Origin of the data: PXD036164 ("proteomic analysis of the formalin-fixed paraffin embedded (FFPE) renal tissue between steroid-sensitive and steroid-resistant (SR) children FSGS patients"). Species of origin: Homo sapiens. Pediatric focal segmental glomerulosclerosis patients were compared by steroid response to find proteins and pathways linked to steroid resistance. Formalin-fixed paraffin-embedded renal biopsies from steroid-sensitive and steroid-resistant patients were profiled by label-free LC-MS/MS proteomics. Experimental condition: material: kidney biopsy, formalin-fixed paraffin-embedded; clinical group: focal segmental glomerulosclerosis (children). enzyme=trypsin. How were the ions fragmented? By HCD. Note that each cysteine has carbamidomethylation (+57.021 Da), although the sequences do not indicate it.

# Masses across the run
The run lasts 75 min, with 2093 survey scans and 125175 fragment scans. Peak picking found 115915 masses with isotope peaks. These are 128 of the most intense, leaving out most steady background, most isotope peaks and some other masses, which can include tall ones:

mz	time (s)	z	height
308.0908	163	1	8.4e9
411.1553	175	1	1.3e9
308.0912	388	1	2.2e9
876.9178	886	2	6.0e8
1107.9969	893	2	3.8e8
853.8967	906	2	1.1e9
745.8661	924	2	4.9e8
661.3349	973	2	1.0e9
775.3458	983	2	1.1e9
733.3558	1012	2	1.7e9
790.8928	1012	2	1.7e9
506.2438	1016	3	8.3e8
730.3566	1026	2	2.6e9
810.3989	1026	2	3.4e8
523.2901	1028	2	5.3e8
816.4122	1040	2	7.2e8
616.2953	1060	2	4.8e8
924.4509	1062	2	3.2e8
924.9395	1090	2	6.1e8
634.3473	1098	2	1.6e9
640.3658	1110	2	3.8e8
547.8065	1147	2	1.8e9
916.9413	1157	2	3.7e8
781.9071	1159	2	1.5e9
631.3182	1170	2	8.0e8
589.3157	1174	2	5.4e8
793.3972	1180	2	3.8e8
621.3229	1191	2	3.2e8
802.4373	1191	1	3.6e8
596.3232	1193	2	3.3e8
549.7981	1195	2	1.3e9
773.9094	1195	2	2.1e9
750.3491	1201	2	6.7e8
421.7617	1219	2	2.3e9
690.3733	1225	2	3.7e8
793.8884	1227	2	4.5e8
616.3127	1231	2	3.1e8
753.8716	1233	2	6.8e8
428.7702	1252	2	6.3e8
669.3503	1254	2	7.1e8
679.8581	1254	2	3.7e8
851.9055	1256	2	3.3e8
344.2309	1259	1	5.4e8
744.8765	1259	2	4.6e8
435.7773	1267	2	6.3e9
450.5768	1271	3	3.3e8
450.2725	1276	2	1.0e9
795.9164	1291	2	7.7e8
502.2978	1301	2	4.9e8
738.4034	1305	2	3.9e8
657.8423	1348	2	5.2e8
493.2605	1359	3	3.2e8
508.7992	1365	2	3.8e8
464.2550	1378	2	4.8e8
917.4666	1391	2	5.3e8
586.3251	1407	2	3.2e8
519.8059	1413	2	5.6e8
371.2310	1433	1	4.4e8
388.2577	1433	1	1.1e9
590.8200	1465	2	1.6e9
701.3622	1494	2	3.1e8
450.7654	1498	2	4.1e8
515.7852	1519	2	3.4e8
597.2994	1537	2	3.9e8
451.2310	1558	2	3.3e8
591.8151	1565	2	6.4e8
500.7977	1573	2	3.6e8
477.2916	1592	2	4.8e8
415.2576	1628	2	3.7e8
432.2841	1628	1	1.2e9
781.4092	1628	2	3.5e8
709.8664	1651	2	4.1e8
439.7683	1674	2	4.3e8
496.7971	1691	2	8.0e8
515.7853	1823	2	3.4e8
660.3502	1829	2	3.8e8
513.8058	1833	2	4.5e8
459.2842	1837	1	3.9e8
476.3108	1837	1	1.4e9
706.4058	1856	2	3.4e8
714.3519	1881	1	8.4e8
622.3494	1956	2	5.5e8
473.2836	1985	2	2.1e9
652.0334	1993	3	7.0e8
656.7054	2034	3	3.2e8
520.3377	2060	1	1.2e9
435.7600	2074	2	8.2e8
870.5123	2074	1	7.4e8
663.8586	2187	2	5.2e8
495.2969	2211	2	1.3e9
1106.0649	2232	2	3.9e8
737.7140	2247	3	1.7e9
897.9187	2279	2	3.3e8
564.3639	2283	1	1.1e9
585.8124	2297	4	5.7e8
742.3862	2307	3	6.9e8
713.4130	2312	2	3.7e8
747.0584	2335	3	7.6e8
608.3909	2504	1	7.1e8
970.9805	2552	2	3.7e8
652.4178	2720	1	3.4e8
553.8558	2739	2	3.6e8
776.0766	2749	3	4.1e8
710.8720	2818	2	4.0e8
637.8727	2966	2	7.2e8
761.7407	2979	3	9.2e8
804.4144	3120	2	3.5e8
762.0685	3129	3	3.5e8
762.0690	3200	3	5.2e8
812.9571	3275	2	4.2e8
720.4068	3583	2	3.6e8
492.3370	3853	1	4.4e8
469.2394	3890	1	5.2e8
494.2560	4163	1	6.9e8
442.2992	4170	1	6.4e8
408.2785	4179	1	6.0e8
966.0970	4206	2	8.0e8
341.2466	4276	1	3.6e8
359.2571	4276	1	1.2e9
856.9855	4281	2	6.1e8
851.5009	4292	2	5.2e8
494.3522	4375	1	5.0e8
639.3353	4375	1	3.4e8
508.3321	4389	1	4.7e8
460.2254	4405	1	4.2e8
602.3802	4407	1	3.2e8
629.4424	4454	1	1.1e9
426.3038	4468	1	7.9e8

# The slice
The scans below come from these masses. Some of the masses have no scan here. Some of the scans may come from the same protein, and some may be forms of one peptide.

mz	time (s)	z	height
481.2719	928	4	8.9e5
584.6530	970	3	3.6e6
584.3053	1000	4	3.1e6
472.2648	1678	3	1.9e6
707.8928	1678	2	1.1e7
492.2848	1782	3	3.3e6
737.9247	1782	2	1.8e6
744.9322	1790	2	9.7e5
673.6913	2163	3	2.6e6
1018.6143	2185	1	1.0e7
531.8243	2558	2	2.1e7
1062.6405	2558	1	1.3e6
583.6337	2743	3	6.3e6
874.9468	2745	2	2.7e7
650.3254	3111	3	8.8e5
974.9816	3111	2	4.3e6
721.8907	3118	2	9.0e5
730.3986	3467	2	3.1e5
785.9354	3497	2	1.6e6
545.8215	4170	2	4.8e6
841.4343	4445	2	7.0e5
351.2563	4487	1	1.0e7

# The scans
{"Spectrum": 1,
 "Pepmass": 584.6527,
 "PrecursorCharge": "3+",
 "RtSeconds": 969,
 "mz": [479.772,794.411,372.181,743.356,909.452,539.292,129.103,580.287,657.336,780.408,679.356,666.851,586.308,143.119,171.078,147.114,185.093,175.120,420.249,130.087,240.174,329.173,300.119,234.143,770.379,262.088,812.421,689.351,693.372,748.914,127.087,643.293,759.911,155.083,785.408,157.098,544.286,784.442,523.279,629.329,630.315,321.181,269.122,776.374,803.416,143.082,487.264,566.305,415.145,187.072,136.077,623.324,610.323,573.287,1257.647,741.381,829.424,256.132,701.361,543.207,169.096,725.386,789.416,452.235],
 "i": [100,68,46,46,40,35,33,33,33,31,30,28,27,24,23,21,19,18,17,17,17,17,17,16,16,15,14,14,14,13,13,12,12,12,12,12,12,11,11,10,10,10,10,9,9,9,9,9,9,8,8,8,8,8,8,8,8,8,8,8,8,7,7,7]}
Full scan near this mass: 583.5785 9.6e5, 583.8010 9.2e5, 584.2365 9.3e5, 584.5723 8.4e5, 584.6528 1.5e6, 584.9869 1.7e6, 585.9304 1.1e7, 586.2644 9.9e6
Potential peptides:
1) SPAPK(me)PSDLRPGDVSSK	0.75
2) something else	0.25
Assignments: 479.772 y9(2+) | 794.411 b8 | 129.103 y1-H2O | 666.851 b13(2+) | 147.114 y1 | 185.093 b2 | 420.249 y4 | 130.087 y1-NH3 | 300.119 int. PSD | 234.143 y2 | 689.351 y7 | 748.914 y14(2+) | 759.911 b15(2+) | 157.098 a2 | 784.442 y15(2+) | 629.329 y12(2+) | 321.181 y3 | 803.416 b16(2+) | 1257.647 y12 | 256.132 b3

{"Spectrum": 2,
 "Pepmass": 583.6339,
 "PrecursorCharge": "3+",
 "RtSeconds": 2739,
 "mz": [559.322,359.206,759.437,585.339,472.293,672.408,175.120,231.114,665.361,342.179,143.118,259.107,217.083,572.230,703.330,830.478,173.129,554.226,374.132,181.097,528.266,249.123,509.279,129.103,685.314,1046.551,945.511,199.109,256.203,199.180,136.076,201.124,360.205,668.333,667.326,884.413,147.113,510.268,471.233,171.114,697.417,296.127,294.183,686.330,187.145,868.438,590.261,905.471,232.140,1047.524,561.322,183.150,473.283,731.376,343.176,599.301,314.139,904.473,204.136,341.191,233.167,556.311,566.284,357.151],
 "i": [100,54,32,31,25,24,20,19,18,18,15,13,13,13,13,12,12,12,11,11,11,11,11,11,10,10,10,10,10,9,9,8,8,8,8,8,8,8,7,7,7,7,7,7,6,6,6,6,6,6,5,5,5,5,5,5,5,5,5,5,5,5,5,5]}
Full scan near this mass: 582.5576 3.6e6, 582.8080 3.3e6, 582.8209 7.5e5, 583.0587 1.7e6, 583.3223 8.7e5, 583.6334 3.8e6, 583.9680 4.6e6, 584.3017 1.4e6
Potential peptides:
1) EFDPTITDASLSLPSR	0.99
Assignments: 559.322 y5 | 359.206 y3 | 759.437 y7 | 472.293 y4 | 672.408 y6 | 175.120 y1 | 342.179 y3-NH3 | 259.107 b2-H2O | 217.083 int. TD | 703.330 b6 | 830.478 y8 | 173.129 int. SL-CO | 181.097 int. PT-H2O | 528.266 int. PTITD | 249.123 a2 | 1046.551 y10 | 945.511 y9 | 199.109 int. PT | 201.124 int. SL | 171.114 int. PT-CO | 296.127 int. DPT-H2O | 314.139 int. DPT | 341.191 y3-H2O

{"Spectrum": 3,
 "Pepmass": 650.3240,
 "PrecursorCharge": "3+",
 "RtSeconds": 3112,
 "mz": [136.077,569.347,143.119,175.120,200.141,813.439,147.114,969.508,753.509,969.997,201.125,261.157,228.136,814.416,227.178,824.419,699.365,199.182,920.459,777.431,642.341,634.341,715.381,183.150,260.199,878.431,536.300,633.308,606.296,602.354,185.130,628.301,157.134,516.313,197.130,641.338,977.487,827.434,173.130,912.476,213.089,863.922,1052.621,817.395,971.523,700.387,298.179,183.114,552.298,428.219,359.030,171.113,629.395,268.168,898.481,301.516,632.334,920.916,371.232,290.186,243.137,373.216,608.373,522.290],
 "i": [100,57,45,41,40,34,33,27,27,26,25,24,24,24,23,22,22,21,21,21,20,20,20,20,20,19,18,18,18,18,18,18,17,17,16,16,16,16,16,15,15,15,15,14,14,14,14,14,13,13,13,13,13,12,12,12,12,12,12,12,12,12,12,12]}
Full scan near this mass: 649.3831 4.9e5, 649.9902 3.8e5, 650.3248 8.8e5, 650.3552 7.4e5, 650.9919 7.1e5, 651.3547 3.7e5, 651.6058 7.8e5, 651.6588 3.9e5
Potential peptides:
1) IAQDLEM(ox)YGVNYFEIK	0.99
Assignments: 136.077 Imm-Y | 147.114 y1 | 969.508 y8 | 699.365 y5 | 260.199 y2 | 536.300 y4 | 185.130 b2 | 157.134 a2 | 912.476 y7 | 428.219 b4 | 371.232 y3-H2O

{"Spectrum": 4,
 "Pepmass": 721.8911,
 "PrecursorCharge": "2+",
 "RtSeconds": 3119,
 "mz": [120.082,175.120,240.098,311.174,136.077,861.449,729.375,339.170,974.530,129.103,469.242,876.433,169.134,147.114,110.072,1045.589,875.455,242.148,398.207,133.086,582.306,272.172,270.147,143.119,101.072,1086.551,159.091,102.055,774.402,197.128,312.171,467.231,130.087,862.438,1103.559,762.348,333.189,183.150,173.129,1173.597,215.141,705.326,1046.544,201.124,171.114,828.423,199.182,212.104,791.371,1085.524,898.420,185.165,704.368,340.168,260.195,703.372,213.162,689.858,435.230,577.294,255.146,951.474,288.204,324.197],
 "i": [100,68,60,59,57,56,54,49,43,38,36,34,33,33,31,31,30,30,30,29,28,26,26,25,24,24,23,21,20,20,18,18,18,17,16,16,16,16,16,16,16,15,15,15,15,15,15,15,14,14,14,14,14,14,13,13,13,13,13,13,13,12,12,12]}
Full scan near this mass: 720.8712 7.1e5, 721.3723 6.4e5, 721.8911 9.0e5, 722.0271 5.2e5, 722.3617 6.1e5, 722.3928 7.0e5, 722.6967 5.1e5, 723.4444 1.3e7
Potential peptides:
1) (fo)-QLQALSSELAQAR	0.90
Assignments: 175.120 y1 | 861.449 y8 | 974.530 y9 | 469.242 b4 | 242.148 a2 | 398.207 b3 | 270.147 b2 | 101.072 Imm-Q | 102.055 Imm-E

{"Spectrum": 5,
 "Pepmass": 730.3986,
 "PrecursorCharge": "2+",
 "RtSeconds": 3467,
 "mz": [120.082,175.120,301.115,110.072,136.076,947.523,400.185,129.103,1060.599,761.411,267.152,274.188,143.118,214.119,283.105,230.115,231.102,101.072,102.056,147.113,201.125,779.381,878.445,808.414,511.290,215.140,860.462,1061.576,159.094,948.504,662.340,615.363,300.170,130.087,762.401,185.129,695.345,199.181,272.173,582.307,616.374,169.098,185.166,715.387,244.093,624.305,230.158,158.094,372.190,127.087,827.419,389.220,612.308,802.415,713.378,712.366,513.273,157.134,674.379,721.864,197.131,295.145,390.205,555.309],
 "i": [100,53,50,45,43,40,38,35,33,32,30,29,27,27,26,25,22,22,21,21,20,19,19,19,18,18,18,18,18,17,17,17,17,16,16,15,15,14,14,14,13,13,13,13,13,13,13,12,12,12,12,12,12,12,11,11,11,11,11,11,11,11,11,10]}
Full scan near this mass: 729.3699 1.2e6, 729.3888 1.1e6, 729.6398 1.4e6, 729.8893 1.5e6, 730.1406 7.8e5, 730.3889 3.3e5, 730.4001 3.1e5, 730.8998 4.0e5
Potential peptides:
1) (fo)-NTGVISVVTTGLDR	0.90
Assignments: 175.120 y1 | 301.115 b3 | 947.523 y9 | 400.185 b4 | 1060.599 y10 | 761.411 y7 | 283.105 b3-H2O | 662.340 y6 | 244.093 b2 | 158.094 y1-NH3 | 372.190 a4 | 513.273 b5 | 721.864 parent-NH3(2+)

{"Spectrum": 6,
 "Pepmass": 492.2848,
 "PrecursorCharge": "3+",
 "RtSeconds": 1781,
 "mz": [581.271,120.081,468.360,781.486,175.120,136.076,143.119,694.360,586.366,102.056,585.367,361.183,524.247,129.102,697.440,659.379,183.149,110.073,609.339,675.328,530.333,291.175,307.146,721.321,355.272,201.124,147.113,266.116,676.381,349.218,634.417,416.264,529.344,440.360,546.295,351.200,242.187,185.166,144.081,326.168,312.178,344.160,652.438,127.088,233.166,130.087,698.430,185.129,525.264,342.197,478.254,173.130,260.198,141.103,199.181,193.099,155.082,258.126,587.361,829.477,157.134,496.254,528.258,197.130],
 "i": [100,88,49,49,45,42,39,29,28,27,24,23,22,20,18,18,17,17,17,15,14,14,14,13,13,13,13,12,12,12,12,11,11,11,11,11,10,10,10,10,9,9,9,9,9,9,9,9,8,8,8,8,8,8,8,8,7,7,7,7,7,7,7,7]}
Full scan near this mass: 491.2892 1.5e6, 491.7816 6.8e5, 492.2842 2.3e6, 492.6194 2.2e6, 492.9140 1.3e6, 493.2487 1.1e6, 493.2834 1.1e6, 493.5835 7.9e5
Potential peptides:
1) K(me)LVIPSELGYGER	0.85
2) something else	0.15
Assignments: 581.271 y5 | 468.360 b4 | 781.486 b7 | 175.120 y1 | 136.076 Imm-Y | 694.360 y6 | 102.056 Imm-E | 361.183 y3 | 524.247 y4 | 355.272 b3 | 634.417 b6-H2O | 440.360 a4 | 344.160 y3-NH3 | 652.438 b6

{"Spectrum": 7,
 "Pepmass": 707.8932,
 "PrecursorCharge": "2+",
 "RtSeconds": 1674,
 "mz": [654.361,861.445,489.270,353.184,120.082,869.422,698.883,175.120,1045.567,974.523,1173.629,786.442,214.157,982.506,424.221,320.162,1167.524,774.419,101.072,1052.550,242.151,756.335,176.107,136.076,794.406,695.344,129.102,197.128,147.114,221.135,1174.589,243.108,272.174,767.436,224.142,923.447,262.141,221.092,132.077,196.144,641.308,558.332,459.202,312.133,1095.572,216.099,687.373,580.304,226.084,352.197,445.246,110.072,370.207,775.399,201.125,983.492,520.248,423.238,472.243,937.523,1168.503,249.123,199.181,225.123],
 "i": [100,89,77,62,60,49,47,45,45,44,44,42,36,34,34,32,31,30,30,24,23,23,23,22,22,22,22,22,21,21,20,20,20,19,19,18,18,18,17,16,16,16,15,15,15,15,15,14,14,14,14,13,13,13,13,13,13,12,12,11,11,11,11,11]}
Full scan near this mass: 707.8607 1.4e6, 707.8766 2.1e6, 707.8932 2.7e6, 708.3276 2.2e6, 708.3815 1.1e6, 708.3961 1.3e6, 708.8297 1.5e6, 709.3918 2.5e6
Against scan 4, this peptide measures about 28.00 Da lighter. The peaks in common include that scan's y1, y8 and y9. Moved by the same mass: scan 4's b2 to 242.151, b3 to 370.207.
Potential peptides:
1) QLQALSSELAQAR	0.99
Assignments: 861.445 y8 | 353.184 b3-NH3 | 698.883 parent-H2O(2+) | 175.120 y1 | 1045.567 y10 | 974.523 y9 | 1173.629 y11 | 214.157 a2 | 424.221 b4-NH3 | 774.419 y7 | 101.072 a1 | 242.151 b2 | 224.142 b2-H2O | 558.332 y5 | 687.373 y6 | 352.197 b3-H2O | 445.246 y4 | 370.207 b3 | 423.238 b4-H2O | 225.123 b2-NH3

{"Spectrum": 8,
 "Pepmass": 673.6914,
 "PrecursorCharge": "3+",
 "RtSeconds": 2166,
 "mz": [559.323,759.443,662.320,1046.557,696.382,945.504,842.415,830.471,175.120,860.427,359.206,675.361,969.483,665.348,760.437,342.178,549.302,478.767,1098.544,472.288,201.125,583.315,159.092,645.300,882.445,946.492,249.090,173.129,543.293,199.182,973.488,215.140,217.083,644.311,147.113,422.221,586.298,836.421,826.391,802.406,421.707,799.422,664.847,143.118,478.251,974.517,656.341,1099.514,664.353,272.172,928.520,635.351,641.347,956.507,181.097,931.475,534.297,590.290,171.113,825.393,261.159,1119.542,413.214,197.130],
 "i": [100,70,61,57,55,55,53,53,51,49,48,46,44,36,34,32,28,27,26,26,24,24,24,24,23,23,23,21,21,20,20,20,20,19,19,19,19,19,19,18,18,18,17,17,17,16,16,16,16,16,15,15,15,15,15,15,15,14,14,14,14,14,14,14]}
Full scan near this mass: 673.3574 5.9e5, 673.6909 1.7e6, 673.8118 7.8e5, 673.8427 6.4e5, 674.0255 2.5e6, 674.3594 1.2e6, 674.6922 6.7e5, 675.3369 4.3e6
Compared with scan 2, the neutral mass is about 270.17 Da heavier. Recurring here: scan 2's y1, y3, y4, y5, y7, y8, y9 and y10. Moved by the same mass: scan 2's b6 to 973.488 (b8 here).
Potential peptides:
1) QK(me)EFDPTITDASLSLPSR	0.55
2) QKE(me)FDPTITDASLSLPSR	0.20
3) QKEFD(me)PTITDASLSLPSR	0.15
4) something else	0.10
Same sequence; the site is what is uncertain.
Assignments (top candidate): 559.323 y5 | 759.443 y7 | 662.320 b5 | 1046.557 y10 | 945.504 y9 | 842.415 b7-H2O | 830.471 y8 | 175.120 y1 | 860.427 b7 | 359.206 y3 | 342.178 y3-NH3 | 472.288 y4 | 201.125 int. SL | 645.300 b5-NH3 | 173.129 int. SL-CO | 973.488 b8 | 215.140 int. TI | 217.083 int. TD | 644.311 b5-H2O | 586.298 b10-H2O(2+) | 421.707 b7-H2O(2+) | 478.251 b8-H2O(2+) | 197.130 int. TI-H2O

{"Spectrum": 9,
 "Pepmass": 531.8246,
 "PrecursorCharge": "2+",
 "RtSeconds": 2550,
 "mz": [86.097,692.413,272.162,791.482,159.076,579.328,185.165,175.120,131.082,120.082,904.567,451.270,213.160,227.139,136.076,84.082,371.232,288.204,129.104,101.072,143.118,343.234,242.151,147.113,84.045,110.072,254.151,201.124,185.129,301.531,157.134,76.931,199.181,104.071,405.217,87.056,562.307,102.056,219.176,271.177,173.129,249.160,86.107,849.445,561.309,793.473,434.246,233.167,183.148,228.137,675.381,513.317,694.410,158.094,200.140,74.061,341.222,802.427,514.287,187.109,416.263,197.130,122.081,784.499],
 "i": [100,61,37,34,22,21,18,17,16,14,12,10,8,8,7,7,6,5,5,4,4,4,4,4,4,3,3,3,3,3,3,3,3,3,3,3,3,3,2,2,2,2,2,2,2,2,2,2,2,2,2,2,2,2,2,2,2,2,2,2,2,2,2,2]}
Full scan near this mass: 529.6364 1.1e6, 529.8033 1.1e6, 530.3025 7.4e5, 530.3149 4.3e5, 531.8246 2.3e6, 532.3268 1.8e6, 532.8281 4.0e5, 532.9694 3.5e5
Potential peptides:
1) SALVLQYLR	0.99
Assignments: 86.097 Imm-L/I | 692.413 y5 | 272.162 b3 | 791.482 y6 | 159.076 b2 | 579.328 y4 | 185.165 int. LV-CO | 175.120 y1 | 131.082 a2 | 904.567 y7 | 451.270 y3 | 213.160 int. LV | 136.076 Imm-Y | 371.232 b4 | 288.204 y2 | 101.072 Imm-Q | 343.234 a4 | 242.151 int. LQ | 84.045 Imm-Q-NH3 | 254.151 b3-H2O | 185.129 int. AL | 157.134 int. AL-CO | 405.217 int. LQY | 562.307 y4-NH3 | 271.177 y2-NH3 | 434.246 y3-NH3 | 675.381 y5-NH3 | 158.094 y1-NH3 | 341.222 int. VLQ

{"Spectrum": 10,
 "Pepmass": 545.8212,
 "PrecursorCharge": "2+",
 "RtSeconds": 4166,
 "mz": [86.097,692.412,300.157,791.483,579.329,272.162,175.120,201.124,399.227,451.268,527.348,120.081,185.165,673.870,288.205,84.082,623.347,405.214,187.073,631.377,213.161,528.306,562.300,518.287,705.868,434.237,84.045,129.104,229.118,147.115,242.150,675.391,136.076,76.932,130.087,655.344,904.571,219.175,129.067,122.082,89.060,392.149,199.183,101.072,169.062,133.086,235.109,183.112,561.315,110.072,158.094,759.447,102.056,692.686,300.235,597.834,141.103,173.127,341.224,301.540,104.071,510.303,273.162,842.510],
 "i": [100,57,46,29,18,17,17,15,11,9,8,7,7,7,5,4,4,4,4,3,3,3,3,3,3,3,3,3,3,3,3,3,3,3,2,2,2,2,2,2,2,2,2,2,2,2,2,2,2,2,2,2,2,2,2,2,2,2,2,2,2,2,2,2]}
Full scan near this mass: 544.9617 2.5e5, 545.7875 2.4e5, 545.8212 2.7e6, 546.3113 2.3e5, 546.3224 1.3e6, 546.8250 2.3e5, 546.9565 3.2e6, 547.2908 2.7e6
Against scan 9, the neutral mass is about 27.99 Da heavier. The peaks in common include scan 9's y1, y2, y3, y4, y5, y6 and y7. Shifted by that mass: scan 9's b2 to 187.073, b3 to 300.157, b4 to 399.227.
Potential peptides:
1) (fo)-SALVLQYLR	0.90
Assignments: 86.097 Imm-L/I | 692.412 y5 | 300.157 b3 | 791.483 y6 | 579.329 y4 | 272.162 a3 | 175.120 y1 | 399.227 b4 | 451.268 y3 | 185.165 int. LV-CO | 288.205 y2 | 623.347 b6-NH3 | 405.214 int. LQY | 187.073 b2 | 213.161 int. LV | 562.300 y4-NH3 | 84.045 Imm-Q-NH3 | 242.150 int. LQ | 675.391 y5-NH3 | 136.076 Imm-Y | 904.571 y7 | 101.072 Imm-Q | 169.062 b2-H2O | 561.315 y4-H2O | 158.094 y1-NH3

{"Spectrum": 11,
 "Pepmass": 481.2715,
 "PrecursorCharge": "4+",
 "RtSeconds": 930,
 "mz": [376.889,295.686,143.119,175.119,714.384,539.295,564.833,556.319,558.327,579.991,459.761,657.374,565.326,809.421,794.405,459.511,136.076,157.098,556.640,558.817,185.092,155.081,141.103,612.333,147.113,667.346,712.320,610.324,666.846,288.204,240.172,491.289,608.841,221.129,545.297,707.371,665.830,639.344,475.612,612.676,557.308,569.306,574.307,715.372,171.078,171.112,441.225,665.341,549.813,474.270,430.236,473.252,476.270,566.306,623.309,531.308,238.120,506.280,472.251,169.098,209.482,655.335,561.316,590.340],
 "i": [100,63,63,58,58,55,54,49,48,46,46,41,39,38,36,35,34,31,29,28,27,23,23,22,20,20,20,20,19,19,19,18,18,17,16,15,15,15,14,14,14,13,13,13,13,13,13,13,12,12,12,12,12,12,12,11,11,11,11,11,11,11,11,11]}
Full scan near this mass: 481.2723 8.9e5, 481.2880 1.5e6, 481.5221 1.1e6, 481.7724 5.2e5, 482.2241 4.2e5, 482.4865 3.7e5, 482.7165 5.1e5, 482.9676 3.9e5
Potential peptides:
1) SPAPK(me)PSDLRPGDVSSK(me)R	0.85
2) something else	0.15
Assignments: 376.889 y10(3+) | 295.686 y5(2+) | 175.119 y1 | 714.384 y13(2+) | 564.833 y10(2+) | 556.319 y15(3+) | 579.991 y16(3+) | 459.761 y17(4+) iso1 | 794.405 b8 | 459.511 y17(4+) | 157.098 a2 | 185.092 b2 | 612.333 y17(3+) | 667.346 b13(2+) iso1 | 666.846 b13(2+) | 491.289 y4 | 707.371 b14-H2O(2+) | 569.306 int. PSDLR | 474.270 y4-NH3 | 430.236 y8(2+) | 238.120 b3-H2O | 472.251 int. SDLR

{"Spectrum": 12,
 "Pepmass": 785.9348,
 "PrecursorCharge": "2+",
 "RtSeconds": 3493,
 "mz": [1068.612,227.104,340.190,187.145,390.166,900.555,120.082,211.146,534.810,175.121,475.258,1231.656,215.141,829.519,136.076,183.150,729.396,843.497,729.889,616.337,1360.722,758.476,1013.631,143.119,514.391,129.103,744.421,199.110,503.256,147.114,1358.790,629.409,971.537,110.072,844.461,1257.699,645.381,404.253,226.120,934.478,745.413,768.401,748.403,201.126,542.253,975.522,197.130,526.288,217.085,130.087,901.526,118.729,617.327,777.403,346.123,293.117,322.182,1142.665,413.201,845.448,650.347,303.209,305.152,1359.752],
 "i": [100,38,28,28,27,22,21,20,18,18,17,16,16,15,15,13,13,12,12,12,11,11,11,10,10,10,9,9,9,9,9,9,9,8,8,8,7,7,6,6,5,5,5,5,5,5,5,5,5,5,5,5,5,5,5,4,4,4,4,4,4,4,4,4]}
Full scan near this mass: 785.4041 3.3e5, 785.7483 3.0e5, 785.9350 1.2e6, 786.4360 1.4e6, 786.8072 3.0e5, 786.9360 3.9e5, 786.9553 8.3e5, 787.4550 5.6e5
Potential peptides:
1) LPEYPQVDDLLLR	0.99
Assignments: 1068.612 y9 | 227.104 int. PE | 340.190 b3 | 390.166 int. PEY | 211.146 b2 | 534.810 y9(2+) | 175.121 y1 | 475.258 a4 | 1231.656 y10 | 136.076 Imm-Y | 183.150 a2 | 729.396 y12(2+) | 843.497 y7 | 616.337 y10(2+) | 1360.722 y11 | 744.421 y6 | 199.110 int. PE-CO | 503.256 b4 | 629.409 y5 | 971.537 y8 | 226.120 int. PQ | 526.288 y9-NH3(2+) | 777.403 parent-NH3(2+) | 293.117 int. EY | 322.182 b3-H2O

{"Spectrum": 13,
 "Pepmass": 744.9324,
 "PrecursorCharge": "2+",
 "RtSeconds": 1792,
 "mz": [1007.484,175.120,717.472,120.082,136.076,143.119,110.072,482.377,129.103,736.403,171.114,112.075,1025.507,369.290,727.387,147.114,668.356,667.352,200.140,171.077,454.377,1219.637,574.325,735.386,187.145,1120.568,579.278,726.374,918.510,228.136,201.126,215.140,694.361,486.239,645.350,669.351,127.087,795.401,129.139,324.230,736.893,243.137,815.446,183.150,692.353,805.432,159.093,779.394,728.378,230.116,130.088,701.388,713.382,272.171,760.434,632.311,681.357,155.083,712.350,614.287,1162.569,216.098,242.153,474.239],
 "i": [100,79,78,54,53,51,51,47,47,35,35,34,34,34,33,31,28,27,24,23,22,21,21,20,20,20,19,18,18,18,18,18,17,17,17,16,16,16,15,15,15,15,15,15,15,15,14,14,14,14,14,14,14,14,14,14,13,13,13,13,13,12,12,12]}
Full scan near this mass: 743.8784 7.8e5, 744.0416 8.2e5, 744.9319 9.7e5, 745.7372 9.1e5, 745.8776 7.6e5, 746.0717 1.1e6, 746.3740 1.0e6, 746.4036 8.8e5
Potential peptides: unassigned

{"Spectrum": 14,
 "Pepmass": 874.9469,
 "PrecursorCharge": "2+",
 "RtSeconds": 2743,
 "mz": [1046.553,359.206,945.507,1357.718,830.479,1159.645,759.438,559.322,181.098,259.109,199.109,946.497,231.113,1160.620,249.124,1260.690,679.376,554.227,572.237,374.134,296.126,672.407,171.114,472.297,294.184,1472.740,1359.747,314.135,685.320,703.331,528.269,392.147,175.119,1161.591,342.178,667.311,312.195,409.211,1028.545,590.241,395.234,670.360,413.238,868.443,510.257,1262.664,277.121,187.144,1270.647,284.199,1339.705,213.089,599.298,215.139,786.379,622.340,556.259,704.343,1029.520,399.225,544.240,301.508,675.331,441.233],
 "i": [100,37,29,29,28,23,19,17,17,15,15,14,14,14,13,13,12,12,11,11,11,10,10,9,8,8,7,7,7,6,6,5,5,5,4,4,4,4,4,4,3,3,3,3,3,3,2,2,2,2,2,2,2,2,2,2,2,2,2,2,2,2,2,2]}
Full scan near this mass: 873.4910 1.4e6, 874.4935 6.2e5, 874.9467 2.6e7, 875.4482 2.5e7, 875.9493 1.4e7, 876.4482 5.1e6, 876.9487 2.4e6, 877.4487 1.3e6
Same neutral mass as scan 2, in a different charge state and at about the same time. Shared peaks include scan 2's y3, y4, y5, y6, y7, y8, y9 and y10.
Potential peptides:
1) EFDPTITDASLSLPSR	0.99
Assignments: 1046.553 y10 | 359.206 y3 | 945.507 y9 | 1357.718 y13 | 830.479 y8 | 1159.645 y11 | 759.438 y7 | 559.322 y5 | 181.098 int. PT-H2O | 259.109 b2-H2O | 199.109 int. PT | 249.124 a2 | 1260.690 y12 | 679.376 y13(2+) | 572.237 b5-H2O | 374.134 b3-H2O | 296.126 int. DPT-H2O | 672.407 y6 | 171.114 int. PT-CO | 472.297 y4 | 294.184 int. PTI-H2O | 1472.740 y14 | 314.135 int. DPT | 685.320 b6-H2O | 703.331 b6 | 528.269 int. PTITD | 392.147 b3 | 175.119 y1 | 342.178 y3-NH3 | 312.195 int. PTI | 1028.545 y10-H2O | 590.241 b5 | 670.360 y13-H2O(2+) | 277.121 b2 | 187.144 int. TI-CO | 1339.705 y13-H2O | 213.089 int. DP | 215.139 int. TI | 786.379 b7-H2O | 622.340 y12-NH3(2+) | 1029.520 y10-NH3

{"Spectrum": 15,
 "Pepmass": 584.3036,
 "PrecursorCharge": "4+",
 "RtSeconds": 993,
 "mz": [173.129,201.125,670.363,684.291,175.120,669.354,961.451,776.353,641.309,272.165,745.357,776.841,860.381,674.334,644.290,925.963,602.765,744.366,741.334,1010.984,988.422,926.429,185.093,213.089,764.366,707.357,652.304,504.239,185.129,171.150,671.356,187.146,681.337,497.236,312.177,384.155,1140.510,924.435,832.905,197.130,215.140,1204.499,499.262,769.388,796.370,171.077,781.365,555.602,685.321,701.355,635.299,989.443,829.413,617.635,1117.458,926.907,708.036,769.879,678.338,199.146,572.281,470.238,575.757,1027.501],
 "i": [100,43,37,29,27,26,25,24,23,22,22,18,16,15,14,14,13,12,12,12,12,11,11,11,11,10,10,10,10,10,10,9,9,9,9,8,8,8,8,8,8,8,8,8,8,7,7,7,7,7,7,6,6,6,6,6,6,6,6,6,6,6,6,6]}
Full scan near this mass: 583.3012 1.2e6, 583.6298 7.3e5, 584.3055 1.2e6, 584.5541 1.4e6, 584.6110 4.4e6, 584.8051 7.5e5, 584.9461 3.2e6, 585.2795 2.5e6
Potential peptides:
1) ITVVAGEHNIEETEHTEQK(me)R	0.15
2) ITVVAGEHNIEETEHTE(me)QKR	0.05
3) ITVVAGEHNIE(me)ETEHTEQKR	0.05
4) ITVVAGEHNIEE(me)TEHTEQKR	0.05
5) something else	0.70
Same sequence; the site is what is uncertain.
Assignments (top candidate): 175.120 y1 | 961.451 y16(2+) | 641.309 y16(3+) | 674.334 y17(3+) | 1010.984 y17(2+) | 764.366 y12(2+) | 707.357 y11(2+) | 187.146 a2 | 832.905 y13(2+) | 197.130 b2-H2O | 215.140 b2 | 555.602 y13(3+) | 617.635 y15(3+)

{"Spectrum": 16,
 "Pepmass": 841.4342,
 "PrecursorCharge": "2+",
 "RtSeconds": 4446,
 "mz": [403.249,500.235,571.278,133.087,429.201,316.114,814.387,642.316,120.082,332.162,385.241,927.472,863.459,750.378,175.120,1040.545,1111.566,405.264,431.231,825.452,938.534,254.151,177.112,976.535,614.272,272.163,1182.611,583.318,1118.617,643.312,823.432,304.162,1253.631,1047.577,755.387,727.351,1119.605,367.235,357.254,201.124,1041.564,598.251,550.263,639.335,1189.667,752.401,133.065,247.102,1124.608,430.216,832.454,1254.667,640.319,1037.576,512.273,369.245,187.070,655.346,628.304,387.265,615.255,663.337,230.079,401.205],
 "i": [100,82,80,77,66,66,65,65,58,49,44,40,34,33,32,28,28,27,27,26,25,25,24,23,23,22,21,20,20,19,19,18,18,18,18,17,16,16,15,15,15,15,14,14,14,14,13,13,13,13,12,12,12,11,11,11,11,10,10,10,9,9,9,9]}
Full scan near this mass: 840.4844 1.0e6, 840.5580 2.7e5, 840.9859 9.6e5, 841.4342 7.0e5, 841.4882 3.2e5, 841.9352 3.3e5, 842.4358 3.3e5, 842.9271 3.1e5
Potential peptides:
1) (fo)-SAELAAALLSIYM(ox)ER	0.90
Assignments: 500.235 b5 | 571.278 b6 | 429.201 b4 | 316.114 b3 | 814.387 y6 | 642.316 b7 | 927.472 y7 | 750.378 y6-CH4SO | 175.120 y1 | 1040.545 y8 | 1111.566 y9 | 614.272 y4 | 1182.611 y10 | 1118.617 y10-CH4SO | 304.162 y2 | 755.387 b8 | 727.351 y5 | 550.263 y4-CH4SO | 1189.667 y11-CH4SO | 512.273 y8-NH3(2+) | 187.070 b2 | 401.205 a4

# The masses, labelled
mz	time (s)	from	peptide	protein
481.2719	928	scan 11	SPAPK(me)PSDLRPGDVSSK(me)R	CALD1
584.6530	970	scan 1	SPAPK(me)PSDLRPGDVSSK (uncertain)	CALD1, if the peptide is right
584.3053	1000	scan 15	ITVVAGEHNIEETEHTEQK(me)R (only a guess)	F9, if the peptide is right
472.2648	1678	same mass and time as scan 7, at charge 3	QLQALSSELAQAR	RDX
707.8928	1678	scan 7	QLQALSSELAQAR	RDX
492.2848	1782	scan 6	K(me)LVIPSELGYGER	FKBP2
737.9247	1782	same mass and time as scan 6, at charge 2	K(me)LVIPSELGYGER	FKBP2
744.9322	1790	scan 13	unknown	-
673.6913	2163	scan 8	QK(me)EFDPTITDASLSLPSR (site uncertain)	CALD1
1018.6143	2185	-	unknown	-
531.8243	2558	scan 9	SALVLQYLR	F9
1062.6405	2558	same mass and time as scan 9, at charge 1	SALVLQYLR	F9
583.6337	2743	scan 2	EFDPTITDASLSLPSR	CALD1
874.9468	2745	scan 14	EFDPTITDASLSLPSR	CALD1
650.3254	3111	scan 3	IAQDLEM(ox)YGVNYFEIK	RDX
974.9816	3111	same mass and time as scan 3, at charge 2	IAQDLEM(ox)YGVNYFEIK	RDX
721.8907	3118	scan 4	(fo)-QLQALSSELAQAR	RDX
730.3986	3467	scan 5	(fo)-NTGVISVVTTGLDR	CDH1
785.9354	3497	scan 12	LPEYPQVDDLLLR	EIF2B4
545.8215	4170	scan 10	(fo)-SALVLQYLR	F9
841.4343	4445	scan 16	(fo)-SAELAAALLSIYM(ox)ER	ESYT1
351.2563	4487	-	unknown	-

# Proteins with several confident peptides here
- Scans 2, 8, 11 and 14: 3 peptides of Caldesmon (CALD1, Q05682). These scans cover residues 118-135 and 759-776 of its 793 residues. Scan 1 may belong here too.
- Scans 3, 4 and 7: 2 peptides of Radixin (RDX, P35241). These scans cover residues 194-209 and 527-539 of its 583 residues.